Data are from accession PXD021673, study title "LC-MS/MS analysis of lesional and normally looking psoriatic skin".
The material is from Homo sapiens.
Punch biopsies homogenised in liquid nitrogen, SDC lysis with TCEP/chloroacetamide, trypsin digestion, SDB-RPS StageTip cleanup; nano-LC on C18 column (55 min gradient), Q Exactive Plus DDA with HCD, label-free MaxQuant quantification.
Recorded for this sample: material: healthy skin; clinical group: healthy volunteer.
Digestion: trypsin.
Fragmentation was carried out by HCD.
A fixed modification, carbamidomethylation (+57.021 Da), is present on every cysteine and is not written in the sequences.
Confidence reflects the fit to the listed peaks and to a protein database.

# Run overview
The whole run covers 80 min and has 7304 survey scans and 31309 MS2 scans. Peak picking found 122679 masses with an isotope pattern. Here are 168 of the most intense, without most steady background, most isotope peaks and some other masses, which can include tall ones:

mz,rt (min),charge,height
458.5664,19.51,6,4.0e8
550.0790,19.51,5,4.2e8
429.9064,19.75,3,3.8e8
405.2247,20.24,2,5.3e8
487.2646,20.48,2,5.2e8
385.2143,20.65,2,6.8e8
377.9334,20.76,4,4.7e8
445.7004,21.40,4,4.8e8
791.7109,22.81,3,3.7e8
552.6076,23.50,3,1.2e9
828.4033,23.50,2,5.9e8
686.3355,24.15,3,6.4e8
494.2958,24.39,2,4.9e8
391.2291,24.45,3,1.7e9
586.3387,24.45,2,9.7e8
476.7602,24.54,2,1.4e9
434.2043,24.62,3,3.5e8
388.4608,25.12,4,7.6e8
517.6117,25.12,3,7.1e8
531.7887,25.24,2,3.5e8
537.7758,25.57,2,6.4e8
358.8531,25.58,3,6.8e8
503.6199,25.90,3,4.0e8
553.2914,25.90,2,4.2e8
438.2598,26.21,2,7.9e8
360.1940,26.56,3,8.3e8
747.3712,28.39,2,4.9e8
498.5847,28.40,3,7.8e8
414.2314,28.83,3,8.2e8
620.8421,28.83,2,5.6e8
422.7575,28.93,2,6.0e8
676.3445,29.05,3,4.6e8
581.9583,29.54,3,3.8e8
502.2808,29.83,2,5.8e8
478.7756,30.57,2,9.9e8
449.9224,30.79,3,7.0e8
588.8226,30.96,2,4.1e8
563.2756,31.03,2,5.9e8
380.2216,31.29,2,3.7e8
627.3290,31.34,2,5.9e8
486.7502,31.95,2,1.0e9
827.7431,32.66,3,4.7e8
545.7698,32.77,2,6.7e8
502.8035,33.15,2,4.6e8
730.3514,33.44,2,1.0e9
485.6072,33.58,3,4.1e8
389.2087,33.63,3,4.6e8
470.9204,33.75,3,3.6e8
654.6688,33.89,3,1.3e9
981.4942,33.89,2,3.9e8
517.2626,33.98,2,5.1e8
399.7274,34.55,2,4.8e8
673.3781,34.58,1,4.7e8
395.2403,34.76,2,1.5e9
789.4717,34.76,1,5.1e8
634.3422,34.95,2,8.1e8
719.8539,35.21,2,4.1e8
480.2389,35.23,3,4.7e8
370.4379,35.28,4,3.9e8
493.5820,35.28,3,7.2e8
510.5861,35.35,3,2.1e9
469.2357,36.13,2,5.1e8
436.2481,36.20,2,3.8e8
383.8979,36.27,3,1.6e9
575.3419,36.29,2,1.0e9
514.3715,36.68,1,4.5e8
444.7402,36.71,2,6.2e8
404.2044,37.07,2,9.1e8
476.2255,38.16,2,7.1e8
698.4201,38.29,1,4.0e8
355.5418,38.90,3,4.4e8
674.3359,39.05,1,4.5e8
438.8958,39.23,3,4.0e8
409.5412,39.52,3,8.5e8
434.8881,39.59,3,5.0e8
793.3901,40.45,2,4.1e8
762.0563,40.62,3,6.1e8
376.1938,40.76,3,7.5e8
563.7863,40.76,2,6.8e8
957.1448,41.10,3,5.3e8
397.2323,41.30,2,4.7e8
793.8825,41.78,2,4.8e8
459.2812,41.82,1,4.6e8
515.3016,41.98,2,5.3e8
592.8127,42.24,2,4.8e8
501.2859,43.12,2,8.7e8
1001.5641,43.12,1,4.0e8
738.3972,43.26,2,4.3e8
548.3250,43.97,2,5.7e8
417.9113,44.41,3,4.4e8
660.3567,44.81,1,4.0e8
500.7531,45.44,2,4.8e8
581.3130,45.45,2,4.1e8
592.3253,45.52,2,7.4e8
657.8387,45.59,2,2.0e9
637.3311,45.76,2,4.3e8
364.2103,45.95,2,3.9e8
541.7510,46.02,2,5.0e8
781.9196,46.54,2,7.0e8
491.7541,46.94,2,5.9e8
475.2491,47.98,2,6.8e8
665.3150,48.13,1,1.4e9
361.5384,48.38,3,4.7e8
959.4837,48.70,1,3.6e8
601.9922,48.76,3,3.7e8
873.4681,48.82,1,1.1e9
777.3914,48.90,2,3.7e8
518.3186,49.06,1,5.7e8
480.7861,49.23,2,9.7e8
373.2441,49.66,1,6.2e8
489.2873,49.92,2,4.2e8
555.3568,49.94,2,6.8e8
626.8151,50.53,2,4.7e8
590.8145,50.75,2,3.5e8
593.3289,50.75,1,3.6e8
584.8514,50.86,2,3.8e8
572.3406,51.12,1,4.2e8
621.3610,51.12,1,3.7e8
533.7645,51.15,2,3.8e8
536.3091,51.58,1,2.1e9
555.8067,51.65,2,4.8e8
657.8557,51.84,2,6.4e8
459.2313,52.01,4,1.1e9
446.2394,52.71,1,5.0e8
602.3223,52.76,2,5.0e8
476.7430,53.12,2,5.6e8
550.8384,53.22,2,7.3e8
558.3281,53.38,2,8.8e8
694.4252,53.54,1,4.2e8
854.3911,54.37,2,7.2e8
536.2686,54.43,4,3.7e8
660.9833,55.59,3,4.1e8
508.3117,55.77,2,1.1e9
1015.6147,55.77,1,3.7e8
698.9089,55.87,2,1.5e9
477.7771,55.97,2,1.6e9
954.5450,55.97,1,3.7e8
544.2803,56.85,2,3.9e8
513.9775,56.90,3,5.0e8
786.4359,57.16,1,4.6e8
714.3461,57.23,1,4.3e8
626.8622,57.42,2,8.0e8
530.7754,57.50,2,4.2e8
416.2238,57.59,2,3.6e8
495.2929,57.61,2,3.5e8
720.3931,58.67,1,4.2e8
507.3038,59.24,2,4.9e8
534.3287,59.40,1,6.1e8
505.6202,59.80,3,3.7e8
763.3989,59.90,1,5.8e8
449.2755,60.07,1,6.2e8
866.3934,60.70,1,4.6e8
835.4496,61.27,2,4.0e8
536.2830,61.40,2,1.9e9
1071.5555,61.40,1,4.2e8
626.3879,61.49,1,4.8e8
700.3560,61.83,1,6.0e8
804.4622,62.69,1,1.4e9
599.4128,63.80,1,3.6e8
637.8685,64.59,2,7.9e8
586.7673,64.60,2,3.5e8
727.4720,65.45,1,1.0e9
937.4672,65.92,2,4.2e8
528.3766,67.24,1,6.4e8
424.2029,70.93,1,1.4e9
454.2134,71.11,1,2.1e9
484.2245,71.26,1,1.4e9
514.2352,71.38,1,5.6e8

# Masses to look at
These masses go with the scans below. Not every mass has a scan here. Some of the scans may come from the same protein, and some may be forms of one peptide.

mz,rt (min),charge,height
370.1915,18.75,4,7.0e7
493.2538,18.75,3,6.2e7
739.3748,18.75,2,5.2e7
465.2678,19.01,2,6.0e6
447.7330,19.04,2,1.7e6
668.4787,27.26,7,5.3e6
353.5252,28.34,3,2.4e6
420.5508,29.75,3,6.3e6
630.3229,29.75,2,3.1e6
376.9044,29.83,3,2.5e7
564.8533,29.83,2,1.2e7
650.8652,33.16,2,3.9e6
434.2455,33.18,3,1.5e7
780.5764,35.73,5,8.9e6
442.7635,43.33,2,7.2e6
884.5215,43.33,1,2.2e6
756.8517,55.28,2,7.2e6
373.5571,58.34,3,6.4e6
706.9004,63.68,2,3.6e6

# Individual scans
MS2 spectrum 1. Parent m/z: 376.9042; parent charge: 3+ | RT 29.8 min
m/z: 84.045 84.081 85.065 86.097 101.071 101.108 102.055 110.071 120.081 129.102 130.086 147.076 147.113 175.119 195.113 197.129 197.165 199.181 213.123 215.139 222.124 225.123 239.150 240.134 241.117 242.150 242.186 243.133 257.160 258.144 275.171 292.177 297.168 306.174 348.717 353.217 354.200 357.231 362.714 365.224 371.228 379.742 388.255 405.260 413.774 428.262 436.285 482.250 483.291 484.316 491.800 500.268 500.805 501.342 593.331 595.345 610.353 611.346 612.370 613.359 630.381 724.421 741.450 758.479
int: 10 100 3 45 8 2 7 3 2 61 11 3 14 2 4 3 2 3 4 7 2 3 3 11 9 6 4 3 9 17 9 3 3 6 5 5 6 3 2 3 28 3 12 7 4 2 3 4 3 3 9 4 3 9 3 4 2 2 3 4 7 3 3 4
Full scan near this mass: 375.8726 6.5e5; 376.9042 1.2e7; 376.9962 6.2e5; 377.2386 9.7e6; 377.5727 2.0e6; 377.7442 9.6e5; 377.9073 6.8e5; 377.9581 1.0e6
Proposed sequence: KELKELIQK
Certainty: 0.99
Protein: Protein S100-A6 (S100A6, P06703)
Peaks accounted for: [(84.045, "E-H2O immonium"), (84.081, "K-NH3 immonium"), (86.097, "L/I immonium"), (101.071, "Q immonium"), (101.108, "a1"), (102.055, "E immonium"), (129.102, "y1-H2O"), (130.086, "y1-NH3"), (147.113, "y1"), (215.139, "int EL-CO"), (225.123, "int EL-H2O"), (240.134, "b2-H2O"), (241.117, "b2-NH3"), (242.150, "int IQ"), (242.186, "int LK"), (243.133, "int EL"), (257.160, "y2-H2O"), (258.144, "b2"), (275.171, "y2"), (306.174, "b5-NH3++"), (353.217, "b3-H2O"), (354.200, "b3-NH3"), (362.714, "b6-NH3++"), (371.228, "b3"), (379.742, "y6++"), (388.255, "y3"), (436.285, "y7++"), (483.291, "b8-NH3++"), (484.316, "y4-NH3"), (491.800, "b8++"), (500.268, "int ELKE"), (500.805, "y8++"), (501.342, "y4"), (610.353, "b5-H2O"), (612.370, "y5-H2O"), (613.359, "y5-NH3"), (630.381, "y5"), (724.421, "b6-NH3"), (741.450, "b6"), (758.479, "y6")]

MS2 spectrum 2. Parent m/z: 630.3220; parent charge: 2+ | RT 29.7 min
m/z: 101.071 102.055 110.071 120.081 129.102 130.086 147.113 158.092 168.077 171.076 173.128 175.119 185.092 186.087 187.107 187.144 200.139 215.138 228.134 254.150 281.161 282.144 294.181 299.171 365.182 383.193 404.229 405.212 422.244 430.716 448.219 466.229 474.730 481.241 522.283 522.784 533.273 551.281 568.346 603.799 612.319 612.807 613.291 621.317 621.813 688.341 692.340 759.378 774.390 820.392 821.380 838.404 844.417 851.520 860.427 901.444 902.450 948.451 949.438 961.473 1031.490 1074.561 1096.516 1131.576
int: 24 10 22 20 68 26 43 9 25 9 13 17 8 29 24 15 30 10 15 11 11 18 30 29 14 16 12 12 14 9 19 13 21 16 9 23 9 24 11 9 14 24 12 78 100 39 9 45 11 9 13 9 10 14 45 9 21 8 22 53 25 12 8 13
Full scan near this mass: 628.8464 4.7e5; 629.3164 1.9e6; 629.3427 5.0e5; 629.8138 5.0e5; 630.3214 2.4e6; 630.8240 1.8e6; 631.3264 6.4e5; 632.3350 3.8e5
Proposed sequence: QGLTTAHEQFK
Certainty: 0.99
Protein: Alpha-actinin-1 (ACTN1, P12814)
Peaks accounted for: [(101.071, "a1"), (102.055, "E immonium"), (110.071, "H immonium"), (120.081, "F immonium"), (129.102, "y1-H2O"), (130.086, "y1-NH3"), (147.113, "y1"), (158.092, "a2"), (168.077, "b2-H2O"), (186.087, "b2"), (187.144, "int LT-CO"), (215.138, "int LT"), (281.161, "b3-H2O"), (282.144, "b3-NH3"), (294.181, "y2"), (299.171, "b3"), (383.193, "b4-NH3"), (404.229, "y3-H2O"), (405.212, "y3-NH3"), (422.244, "y3"), (430.716, "y7++"), (474.730, "b9-H2O++"), (481.241, "y8++"), (533.273, "y4-H2O"), (551.281, "y4"), (621.317, "precursor-H2O++"), (621.813, "precursor-NH3++"), (688.341, "y5"), (692.340, "b7-NH3"), (759.378, "y6"), (820.392, "b8-H2O"), (821.380, "b8-NH3"), (838.404, "b8"), (860.427, "y7"), (948.451, "b9-H2O"), (949.438, "b9-NH3"), (961.473, "y8"), (1074.561, "y9"), (1131.576, "y10")]

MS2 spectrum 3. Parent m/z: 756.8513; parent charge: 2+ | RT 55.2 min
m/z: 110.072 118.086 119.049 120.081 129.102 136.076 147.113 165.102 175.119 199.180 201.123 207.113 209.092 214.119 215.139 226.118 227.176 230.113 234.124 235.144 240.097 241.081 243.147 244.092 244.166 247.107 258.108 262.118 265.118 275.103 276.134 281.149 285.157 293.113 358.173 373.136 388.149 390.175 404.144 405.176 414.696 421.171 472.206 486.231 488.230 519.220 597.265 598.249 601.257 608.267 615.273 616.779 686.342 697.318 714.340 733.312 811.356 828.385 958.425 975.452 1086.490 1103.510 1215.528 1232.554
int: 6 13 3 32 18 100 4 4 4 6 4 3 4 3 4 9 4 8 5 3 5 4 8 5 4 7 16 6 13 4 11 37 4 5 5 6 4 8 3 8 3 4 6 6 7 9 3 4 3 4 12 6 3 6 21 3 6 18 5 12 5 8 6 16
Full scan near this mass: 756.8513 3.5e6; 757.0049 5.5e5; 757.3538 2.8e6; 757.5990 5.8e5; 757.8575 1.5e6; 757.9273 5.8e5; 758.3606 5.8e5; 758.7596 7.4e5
Proposed sequence: NKDQEVNFQEYV
Certainty: 0.99
Protein: Protein S100-A6 (S100A6, P06703)
Peaks accounted for: [(118.086, "y1"), (120.081, "F immonium"), (136.076, "Y immonium"), (214.119, "int VN"), (226.118, "b2-NH3"), (230.113, "int QE-CO"), (234.124, "int NF-CO"), (240.097, "int QE-H2O"), (243.147, "b2"), (244.092, "int DQ"), (258.108, "int QE"), (262.118, "int NF"), (265.118, "int EY-CO"), (275.103, "int EY-H2O"), (276.134, "int FQ"), (281.149, "y2"), (293.113, "int EY"), (358.173, "b3"), (373.136, "int DQE"), (390.175, "int NFQ"), (405.176, "int FQE"), (414.696, "b7++"), (421.171, "int QEY"), (472.206, "int DQEV"), (486.231, "b4"), (488.230, "b8++"), (519.220, "int NFQE"), (597.265, "b5-H2O"), (598.249, "b5-NH3"), (608.267, "b10-NH3++"), (615.273, "b5"), (616.779, "b10++"), (686.342, "a6"), (697.318, "b6-NH3"), (714.340, "b6"), (811.356, "b7-NH3"), (828.385, "b7"), (958.425, "b8-NH3"), (975.452, "b8"), (1086.490, "b9-NH3"), (1103.510, "b9"), (1215.528, "b10-NH3"), (1232.554, "b10")]

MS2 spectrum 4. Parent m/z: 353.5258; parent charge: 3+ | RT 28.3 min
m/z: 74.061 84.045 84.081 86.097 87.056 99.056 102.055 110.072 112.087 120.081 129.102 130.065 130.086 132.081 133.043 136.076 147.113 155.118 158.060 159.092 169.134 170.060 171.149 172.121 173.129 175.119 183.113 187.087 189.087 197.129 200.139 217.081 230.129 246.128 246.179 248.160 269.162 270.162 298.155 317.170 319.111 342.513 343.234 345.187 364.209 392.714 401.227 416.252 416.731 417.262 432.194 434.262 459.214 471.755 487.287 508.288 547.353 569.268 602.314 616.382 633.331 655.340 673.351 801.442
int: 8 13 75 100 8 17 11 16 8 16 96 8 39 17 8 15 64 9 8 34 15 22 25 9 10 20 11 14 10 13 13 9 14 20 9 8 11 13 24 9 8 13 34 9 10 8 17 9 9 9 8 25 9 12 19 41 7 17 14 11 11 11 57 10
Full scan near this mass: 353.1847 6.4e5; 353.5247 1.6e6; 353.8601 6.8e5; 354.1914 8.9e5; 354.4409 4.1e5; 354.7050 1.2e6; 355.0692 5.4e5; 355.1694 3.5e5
Proposed sequence: AWKADGSPVK
Certainty: 0.99
Protein: Immunoglobulin lambda-1 light chain (P0DOX8) (or a close relative)
Peaks accounted for: [(74.061, "y1++"), (84.081, "K-NH3 immonium"), (129.102, "y1-H2O"), (130.086, "y1-NH3"), (147.113, "y1"), (159.092, "W immonium"), (172.121, "y3++"), (230.129, "a2"), (246.179, "y2"), (343.234, "y3"), (392.714, "y8-NH3++"), (401.227, "y8++"), (487.287, "y5"), (602.314, "y6"), (655.340, "y7-H2O"), (673.351, "y7"), (801.442, "y8")]

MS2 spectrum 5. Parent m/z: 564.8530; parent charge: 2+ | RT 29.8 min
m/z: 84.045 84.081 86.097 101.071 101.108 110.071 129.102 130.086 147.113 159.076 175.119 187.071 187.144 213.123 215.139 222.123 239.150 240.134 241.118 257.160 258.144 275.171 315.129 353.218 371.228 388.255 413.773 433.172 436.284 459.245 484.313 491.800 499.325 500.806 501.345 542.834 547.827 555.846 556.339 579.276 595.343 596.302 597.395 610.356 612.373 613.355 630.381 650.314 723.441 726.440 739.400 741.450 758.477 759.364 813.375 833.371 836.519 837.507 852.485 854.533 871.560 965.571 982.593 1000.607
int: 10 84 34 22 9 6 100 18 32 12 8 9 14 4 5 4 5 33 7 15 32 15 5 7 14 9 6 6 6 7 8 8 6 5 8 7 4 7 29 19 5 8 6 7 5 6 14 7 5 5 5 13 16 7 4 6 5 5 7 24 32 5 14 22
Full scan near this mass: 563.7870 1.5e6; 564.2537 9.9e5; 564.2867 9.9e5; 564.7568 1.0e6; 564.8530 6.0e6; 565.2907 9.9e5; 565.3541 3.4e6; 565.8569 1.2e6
The same neutral mass as scan 1, in a different charge state and at about the same time. The peaks in common include scan 1's b8++, y1, y2, y3, y5, y6, y7++ and y8++.
Proposed sequence: KELKELIQK
Certainty: 0.99
Protein: Protein S100-A6 (S100A6, P06703)
Peaks accounted for: [(84.045, "E-H2O immonium"), (84.081, "K-NH3 immonium"), (86.097, "L/I immonium"), (101.071, "Q immonium"), (101.108, "a1"), (129.102, "y1-H2O"), (130.086, "y1-NH3"), (147.113, "y1"), (240.134, "b2-H2O"), (241.118, "b2-NH3"), (257.160, "y2-H2O"), (258.144, "b2"), (275.171, "y2"), (353.218, "b3-H2O"), (371.228, "b3"), (388.255, "y3"), (436.284, "y7++"), (484.313, "y4-NH3"), (491.800, "b8++"), (499.325, "b4"), (500.806, "y8++"), (555.846, "precursor-H2O++"), (556.339, "precursor-NH3++"), (610.356, "b5-H2O"), (612.373, "y5-H2O"), (613.355, "y5-NH3"), (630.381, "y5"), (723.441, "b6-H2O"), (741.450, "b6"), (758.477, "y6"), (836.519, "b7-H2O"), (837.507, "b7-NH3"), (854.533, "b7"), (871.560, "y7"), (965.571, "b8-NH3"), (982.593, "b8"), (1000.607, "y8")]

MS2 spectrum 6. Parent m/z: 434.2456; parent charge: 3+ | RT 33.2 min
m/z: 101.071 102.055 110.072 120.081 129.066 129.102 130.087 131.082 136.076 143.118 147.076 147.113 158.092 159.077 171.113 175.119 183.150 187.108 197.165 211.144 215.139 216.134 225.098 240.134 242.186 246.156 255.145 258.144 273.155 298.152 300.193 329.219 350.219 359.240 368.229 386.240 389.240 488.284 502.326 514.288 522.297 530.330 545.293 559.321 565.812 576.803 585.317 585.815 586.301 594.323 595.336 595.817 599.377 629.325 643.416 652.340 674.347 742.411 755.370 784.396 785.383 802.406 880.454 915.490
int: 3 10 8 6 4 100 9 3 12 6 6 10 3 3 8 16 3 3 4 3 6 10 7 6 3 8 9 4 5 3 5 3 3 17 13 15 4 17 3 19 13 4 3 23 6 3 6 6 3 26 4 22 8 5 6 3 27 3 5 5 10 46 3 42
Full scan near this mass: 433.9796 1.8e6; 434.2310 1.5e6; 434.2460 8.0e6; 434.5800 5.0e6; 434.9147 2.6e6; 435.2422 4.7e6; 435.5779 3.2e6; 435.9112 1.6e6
Proposed sequence: IGSKLQDAEIAR
Certainty: 0.99
Protein: Protein S100-A6 (S100A6, P06703)
Peaks accounted for: [(101.071, "Q immonium"), (102.055, "E immonium"), (143.118, "a2"), (158.092, "y1-NH3"), (171.113, "b2"), (175.119, "y1"), (216.134, "int SK"), (240.134, "b3-H2O"), (242.186, "int KL"), (246.156, "y2"), (255.145, "int GSK-H2O"), (258.144, "b3"), (273.155, "int GSK"), (329.219, "int SKL"), (359.240, "y3"), (368.229, "b4-H2O"), (386.240, "b4"), (488.284, "y4"), (522.297, "y9++"), (559.321, "y5"), (565.812, "y10++"), (585.317, "y11-H2O++"), (585.815, "y11-NH3++"), (594.323, "y11++"), (674.347, "y6"), (742.411, "b7"), (784.396, "y7-H2O"), (785.383, "y7-NH3"), (802.406, "y7"), (915.490, "y8")]

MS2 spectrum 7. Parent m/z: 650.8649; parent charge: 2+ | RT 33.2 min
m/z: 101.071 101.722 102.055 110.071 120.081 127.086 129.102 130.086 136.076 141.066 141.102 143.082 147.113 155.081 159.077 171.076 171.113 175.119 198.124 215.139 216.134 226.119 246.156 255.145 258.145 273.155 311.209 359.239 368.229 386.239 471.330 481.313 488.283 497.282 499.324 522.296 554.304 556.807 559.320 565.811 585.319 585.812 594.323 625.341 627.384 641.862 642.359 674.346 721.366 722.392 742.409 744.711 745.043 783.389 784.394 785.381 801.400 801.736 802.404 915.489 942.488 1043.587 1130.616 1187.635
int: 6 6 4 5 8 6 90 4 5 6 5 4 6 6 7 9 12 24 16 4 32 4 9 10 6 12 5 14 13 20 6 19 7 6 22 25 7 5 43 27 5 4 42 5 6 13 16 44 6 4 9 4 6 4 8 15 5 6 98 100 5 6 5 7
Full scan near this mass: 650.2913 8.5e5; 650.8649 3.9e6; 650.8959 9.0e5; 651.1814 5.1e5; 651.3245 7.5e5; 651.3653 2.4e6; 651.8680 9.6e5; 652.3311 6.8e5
Same neutral mass as scan 6, at another charge and at about the same time. Shared peaks include that scan's y4, y5, y6, y7, y8, y9++, y10++ and y11++.
Proposed sequence: IGSKLQDAEIAR
Certainty: 0.99
Protein: Protein S100-A6 (S100A6, P06703)
Peaks accounted for: [(101.071, "Q immonium"), (102.055, "E immonium"), (171.113, "b2"), (175.119, "y1"), (198.124, "int SK-H2O"), (216.134, "int SK"), (246.156, "y2"), (255.145, "int GSK-H2O"), (258.145, "b3"), (273.155, "int GSK"), (359.239, "y3"), (368.229, "b4-H2O"), (386.239, "b4"), (471.330, "a5"), (481.313, "b5-H2O"), (488.283, "y4"), (499.324, "b5"), (522.296, "y9++"), (556.807, "y10-H2O++"), (559.320, "y5"), (565.811, "y10++"), (585.319, "y11-H2O++"), (585.812, "y11-NH3++"), (594.323, "y11++"), (627.384, "b6"), (641.862, "precursor-H2O++"), (642.359, "precursor-H2O++ isotope"), (674.346, "y6"), (742.409, "b7"), (784.394, "y7-H2O"), (785.381, "y7-NH3"), (802.404, "y7"), (915.489, "y8"), (942.488, "b9"), (1043.587, "y9"), (1130.616, "y10"), (1187.635, "y11")]

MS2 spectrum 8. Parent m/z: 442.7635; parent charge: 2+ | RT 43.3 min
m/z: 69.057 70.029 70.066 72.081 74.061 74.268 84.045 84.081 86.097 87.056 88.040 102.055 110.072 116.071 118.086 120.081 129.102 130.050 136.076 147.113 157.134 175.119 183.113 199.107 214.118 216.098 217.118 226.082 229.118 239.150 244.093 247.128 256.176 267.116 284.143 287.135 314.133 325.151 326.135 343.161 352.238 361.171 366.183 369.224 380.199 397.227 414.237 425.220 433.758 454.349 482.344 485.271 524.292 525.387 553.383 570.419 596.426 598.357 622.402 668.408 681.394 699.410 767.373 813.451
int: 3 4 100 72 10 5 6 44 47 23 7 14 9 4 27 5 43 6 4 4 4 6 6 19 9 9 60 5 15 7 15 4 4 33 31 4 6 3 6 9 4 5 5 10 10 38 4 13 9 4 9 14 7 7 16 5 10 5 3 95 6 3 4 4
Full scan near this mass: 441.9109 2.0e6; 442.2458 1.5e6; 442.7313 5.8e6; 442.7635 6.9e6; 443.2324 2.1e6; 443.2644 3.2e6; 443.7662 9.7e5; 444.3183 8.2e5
Proposed sequence: VRLLADPT
Certainty: 0.95
Protein: Peroxiredoxin-5, mitochondrial (PRDX5, P30044)
Peaks accounted for: [(70.066, "P immonium"), (72.081, "V immonium"), (74.061, "T immonium"), (86.097, "L/I immonium"), (88.040, "D immonium"), (102.055, "y1-H2O"), (199.107, "y2-H2O"), (217.118, "y2"), (239.150, "b2-NH3"), (256.176, "b2"), (314.133, "y3-H2O"), (352.238, "b3-NH3"), (433.758, "precursor-H2O++"), (454.349, "a4"), (482.344, "b4"), (525.387, "a5"), (553.383, "b5"), (668.408, "b6")]

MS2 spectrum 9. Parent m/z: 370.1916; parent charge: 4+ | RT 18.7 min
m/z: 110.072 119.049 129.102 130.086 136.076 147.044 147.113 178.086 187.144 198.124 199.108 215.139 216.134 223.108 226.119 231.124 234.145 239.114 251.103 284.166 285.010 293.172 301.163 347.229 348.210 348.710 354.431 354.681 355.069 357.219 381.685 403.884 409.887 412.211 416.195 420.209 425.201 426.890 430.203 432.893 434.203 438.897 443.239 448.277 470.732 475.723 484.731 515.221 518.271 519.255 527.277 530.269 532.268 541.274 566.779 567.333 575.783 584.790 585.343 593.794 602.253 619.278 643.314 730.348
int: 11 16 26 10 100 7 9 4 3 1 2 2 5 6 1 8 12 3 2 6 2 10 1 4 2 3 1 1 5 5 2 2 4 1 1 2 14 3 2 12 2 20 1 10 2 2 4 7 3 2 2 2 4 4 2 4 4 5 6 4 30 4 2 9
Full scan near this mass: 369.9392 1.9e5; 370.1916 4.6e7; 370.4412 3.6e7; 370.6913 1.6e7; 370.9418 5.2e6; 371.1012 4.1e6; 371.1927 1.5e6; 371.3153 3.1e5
Proposed sequence: YSGREGDKHTLSK
Certainty: 0.99
Protein: Protein S100-A6 (S100A6, P06703)
Peaks accounted for: [(110.072, "H immonium"), (129.102, "y1-H2O"), (130.086, "y1-NH3"), (136.076, "Y immonium"), (147.113, "y1"), (187.144, "int TL-CO"), (215.139, "int TL"), (216.134, "y2-H2O"), (223.108, "a2"), (234.145, "y2"), (239.114, "int HT"), (251.103, "b2"), (284.166, "y5-H2O++"), (293.172, "y5++"), (301.163, "int SGR"), (347.229, "y3"), (348.210, "y6-H2O++"), (348.710, "y6-NH3++"), (357.219, "y6++"), (409.887, "y11+++"), (430.203, "int SGRE"), (438.897, "y12+++"), (443.239, "y8++"), (448.277, "y4")]

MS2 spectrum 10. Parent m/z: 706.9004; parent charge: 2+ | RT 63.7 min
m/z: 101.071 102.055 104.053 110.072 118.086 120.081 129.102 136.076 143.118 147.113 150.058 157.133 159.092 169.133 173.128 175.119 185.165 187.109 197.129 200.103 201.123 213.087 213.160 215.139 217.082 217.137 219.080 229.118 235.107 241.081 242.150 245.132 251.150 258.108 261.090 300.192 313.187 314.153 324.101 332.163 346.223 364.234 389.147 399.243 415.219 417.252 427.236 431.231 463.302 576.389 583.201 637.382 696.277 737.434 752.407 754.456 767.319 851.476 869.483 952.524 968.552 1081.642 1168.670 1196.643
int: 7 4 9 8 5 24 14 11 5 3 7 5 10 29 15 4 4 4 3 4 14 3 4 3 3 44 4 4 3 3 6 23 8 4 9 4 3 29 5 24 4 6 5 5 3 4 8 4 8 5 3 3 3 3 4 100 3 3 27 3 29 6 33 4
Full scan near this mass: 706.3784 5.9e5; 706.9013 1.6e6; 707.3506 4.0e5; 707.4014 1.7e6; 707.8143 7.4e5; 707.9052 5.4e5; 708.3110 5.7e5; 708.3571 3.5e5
Proposed sequence: IMSIVDPNRLGVV
Certainty: 0.99
Protein: Alpha-actinin-1 (ACTN1, P12814)
Peaks accounted for: [(104.053, "M immonium"), (118.086, "y1"), (173.128, "int SI-CO"), (185.165, "int IV-CO"), (201.123, "int SI"), (213.087, "int DP"), (213.160, "int IV"), (217.137, "a2"), (219.080, "int MS"), (245.132, "b2"), (300.192, "int SIV"), (314.153, "b3-H2O"), (332.163, "b3"), (415.219, "int SIVD"), (427.236, "b4-H2O"), (431.231, "int MSIV"), (637.382, "int PNRLGV"), (737.434, "y7-NH3"), (754.456, "y7"), (851.476, "y8-H2O"), (869.483, "y8"), (968.552, "y9"), (1081.642, "y10"), (1168.670, "y11"), (1196.643, "b11")]

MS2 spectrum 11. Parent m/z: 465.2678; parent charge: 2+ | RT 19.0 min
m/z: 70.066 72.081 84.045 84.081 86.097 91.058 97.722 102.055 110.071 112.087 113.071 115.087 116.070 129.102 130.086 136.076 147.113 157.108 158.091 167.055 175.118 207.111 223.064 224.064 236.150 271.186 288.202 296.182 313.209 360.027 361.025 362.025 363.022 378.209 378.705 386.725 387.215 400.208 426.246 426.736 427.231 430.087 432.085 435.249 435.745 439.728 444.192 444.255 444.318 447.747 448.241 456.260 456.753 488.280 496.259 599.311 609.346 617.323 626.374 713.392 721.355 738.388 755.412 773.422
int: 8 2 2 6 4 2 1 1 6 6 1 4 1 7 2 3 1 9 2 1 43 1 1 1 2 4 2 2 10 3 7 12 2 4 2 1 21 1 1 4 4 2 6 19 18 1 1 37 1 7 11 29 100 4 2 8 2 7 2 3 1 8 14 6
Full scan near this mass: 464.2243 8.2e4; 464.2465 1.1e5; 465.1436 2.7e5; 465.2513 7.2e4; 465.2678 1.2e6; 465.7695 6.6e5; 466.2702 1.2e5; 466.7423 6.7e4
Proposed sequence: RREALER
Certainty: 0.95
Protein: Alpha-actinin-1 (ACTN1, P12814) (or a close relative)
Peaks accounted for: [(84.045, "E-H2O immonium"), (86.097, "L/I immonium"), (102.055, "E immonium"), (112.087, "R-NH3 immonium"), (157.108, "y1-H2O"), (158.091, "y1-NH3"), (175.118, "y1"), (296.182, "b2-NH3"), (313.209, "b2"), (378.209, "b6++"), (378.705, "y6-NH3++"), (387.215, "y6++"), (456.260, "precursor-H2O++"), (456.753, "precursor-NH3++"), (488.280, "y4"), (496.259, "b4-NH3"), (599.311, "y5-H2O"), (609.346, "b5-NH3"), (617.323, "y5"), (626.374, "b5"), (738.388, "b6-NH3"), (755.412, "b6"), (773.422, "y6")]

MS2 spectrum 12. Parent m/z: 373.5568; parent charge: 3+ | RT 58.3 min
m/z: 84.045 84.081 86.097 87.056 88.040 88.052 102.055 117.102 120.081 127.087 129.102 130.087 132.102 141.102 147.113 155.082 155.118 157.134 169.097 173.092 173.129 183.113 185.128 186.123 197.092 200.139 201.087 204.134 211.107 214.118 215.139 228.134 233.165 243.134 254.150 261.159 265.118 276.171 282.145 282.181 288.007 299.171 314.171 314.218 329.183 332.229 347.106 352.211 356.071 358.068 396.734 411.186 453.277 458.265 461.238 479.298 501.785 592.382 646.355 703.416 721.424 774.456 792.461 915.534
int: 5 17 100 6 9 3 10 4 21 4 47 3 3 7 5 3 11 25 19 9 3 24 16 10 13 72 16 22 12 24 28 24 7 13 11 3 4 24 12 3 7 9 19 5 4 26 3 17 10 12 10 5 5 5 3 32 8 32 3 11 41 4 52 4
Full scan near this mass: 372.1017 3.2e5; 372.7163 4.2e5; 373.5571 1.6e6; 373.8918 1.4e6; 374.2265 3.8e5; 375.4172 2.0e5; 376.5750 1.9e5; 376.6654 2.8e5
Proposed sequence: VNLAELFKGK
Certainty: 0.99
Protein: Peroxiredoxin-5, mitochondrial (PRDX5, P30044)
Peaks accounted for: [(84.045, "E-H2O immonium"), (84.081, "K-NH3 immonium"), (86.097, "L/I immonium"), (87.056, "N immonium"), (102.055, "E immonium"), (120.081, "F immonium"), (129.102, "y1-H2O"), (130.087, "y1-NH3"), (147.113, "y1"), (157.134, "int LA-CO"), (173.092, "int AE-CO"), (185.128, "int LA"), (186.123, "a2"), (197.092, "b2-NH3"), (200.139, "int NL-CO"), (201.087, "int AE"), (204.134, "y2"), (214.118, "b2"), (215.139, "int EL-CO"), (228.134, "int NL"), (233.165, "int LF-CO"), (243.134, "int EL"), (261.159, "int LF"), (276.171, "int FK"), (299.171, "int NLA"), (314.171, "int LAE"), (314.218, "y3-H2O"), (332.229, "y3"), (352.211, "y6-H2O++"), (396.734, "y7++"), (453.277, "y8++"), (458.265, "b8++"), (461.238, "int AELF"), (479.298, "y4"), (501.785, "y9-NH3++"), (592.382, "y5"), (703.416, "y6-H2O"), (721.424, "y6"), (774.456, "y7-H2O"), (792.461, "y7"), (915.534, "b8")]

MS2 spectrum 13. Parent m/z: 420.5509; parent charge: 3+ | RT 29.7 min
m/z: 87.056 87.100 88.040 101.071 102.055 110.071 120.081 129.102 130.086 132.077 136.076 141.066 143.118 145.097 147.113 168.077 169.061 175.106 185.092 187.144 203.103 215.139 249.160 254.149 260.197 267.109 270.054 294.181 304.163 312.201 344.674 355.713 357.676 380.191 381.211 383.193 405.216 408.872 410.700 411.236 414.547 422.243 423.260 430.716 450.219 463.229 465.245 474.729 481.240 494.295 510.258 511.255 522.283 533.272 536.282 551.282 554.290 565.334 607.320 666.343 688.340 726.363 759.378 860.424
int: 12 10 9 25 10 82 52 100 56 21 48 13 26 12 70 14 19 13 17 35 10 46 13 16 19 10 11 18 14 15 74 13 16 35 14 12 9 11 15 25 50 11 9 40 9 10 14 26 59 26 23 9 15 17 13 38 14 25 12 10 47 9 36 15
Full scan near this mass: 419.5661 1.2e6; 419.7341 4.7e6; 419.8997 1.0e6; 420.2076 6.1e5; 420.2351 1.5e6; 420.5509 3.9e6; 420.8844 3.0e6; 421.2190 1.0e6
Same neutral mass as scan 2, in a different charge state and at about the same time. The peaks in common include that scan's y2, y3, y4, y5, y6, y7, y7++ and y8++.
Proposed sequence: QGLTTAHEQFK
Certainty: 0.99
Protein: Alpha-actinin-1 (ACTN1, P12814)
Peaks accounted for: [(101.071, "a1"), (102.055, "E immonium"), (110.071, "H immonium"), (120.081, "F immonium"), (129.102, "y1-H2O"), (130.086, "y1-NH3"), (147.113, "y1"), (168.077, "b2-H2O"), (169.061, "b2-NH3"), (175.106, "int TT-CO"), (185.092, "int TT-H2O"), (187.144, "int LT-CO"), (203.103, "int TT"), (215.139, "int LT"), (267.109, "int HE"), (294.181, "y2"), (344.674, "y5++"), (380.191, "y6++"), (383.193, "b4-NH3"), (405.216, "y3-NH3"), (410.700, "b8-H2O++"), (414.547, "precursor-H2O+++"), (422.243, "y3"), (430.716, "y7++"), (474.729, "b9-H2O++"), (481.240, "y8++"), (533.272, "y4-H2O"), (551.282, "y4"), (554.290, "b6-H2O"), (688.340, "y5"), (759.378, "y6"), (860.424, "y7")]

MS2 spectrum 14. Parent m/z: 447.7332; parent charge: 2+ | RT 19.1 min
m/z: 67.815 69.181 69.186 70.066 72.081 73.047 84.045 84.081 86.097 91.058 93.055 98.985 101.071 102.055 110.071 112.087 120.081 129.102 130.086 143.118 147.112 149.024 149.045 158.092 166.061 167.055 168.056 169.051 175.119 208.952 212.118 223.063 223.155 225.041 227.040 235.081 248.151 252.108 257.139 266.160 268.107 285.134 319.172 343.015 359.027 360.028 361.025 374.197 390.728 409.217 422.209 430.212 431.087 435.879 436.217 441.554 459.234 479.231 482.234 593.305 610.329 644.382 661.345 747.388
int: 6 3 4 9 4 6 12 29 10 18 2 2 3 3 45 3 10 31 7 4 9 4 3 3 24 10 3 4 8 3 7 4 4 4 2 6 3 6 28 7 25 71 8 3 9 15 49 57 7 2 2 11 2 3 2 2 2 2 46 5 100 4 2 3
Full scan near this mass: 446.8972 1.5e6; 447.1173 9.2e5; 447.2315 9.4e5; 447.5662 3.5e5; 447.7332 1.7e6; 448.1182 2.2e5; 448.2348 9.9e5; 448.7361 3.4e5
Proposed sequence: FHKYSGR
Certainty: 0.98
Protein: Protein S100-A6 (S100A6, P06703) (or a close relative)
Peaks accounted for: [(84.081, "K-NH3 immonium"), (110.071, "H immonium"), (112.087, "R-NH3 immonium"), (120.081, "F immonium"), (158.092, "y1-NH3"), (175.119, "y1"), (257.139, "a2"), (266.160, "int HK"), (285.134, "b2"), (319.172, "y3"), (374.197, "y6++"), (436.217, "int KYSG"), (482.234, "y4"), (593.305, "y5-NH3"), (610.329, "y5"), (747.388, "y6")]

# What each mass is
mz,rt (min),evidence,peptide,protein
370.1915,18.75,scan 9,YSGREGDKHTLSK,S100A6
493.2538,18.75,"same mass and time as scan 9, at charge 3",YSGREGDKHTLSK,S100A6
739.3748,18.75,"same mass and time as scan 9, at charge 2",YSGREGDKHTLSK,S100A6
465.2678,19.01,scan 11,RREALER,ACTN1 (or a close relative)
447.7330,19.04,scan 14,FHKYSGR,S100A6 (or a close relative)
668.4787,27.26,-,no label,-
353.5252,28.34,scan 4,AWKADGSPVK,Immunoglobulin lambda-1 light chain (P0DOX8) (or a close relative)
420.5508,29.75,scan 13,QGLTTAHEQFK,ACTN1
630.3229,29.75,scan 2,QGLTTAHEQFK,ACTN1
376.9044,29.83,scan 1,KELKELIQK,S100A6
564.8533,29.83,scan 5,KELKELIQK,S100A6
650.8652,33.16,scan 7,IGSKLQDAEIAR,S100A6
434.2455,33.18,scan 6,IGSKLQDAEIAR,S100A6
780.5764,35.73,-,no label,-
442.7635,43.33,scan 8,VRLLADPT,PRDX5
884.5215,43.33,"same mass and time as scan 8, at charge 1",VRLLADPT,PRDX5
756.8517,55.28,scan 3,NKDQEVNFQEYV,S100A6
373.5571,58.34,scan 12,VNLAELFKGK,PRDX5
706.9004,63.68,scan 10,IMSIVDPNRLGVV,ACTN1

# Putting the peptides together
- Scans 1, 3, 5, 6, 7, 9 and 14: 5 peptides of Protein S100-A6 (S100A6, P06703). These scans cover residues 16-40, 44-55 and 63-74 of its 90 residues. 1 of the peptides could also come from a close relative.
- Scans 2, 10, 11 and 13: 3 peptides of Alpha-actinin-1 (ACTN1, P12814). These scans cover residues 493-499, 545-555 and 795-807 of its 892 residues. 1 of the peptides could also come from a close relative.
- Scans 8 and 12: 2 peptides of Peroxiredoxin-5, mitochondrial (PRDX5, P30044). These scans cover residues 76-85 and 147-154 of its 214 residues.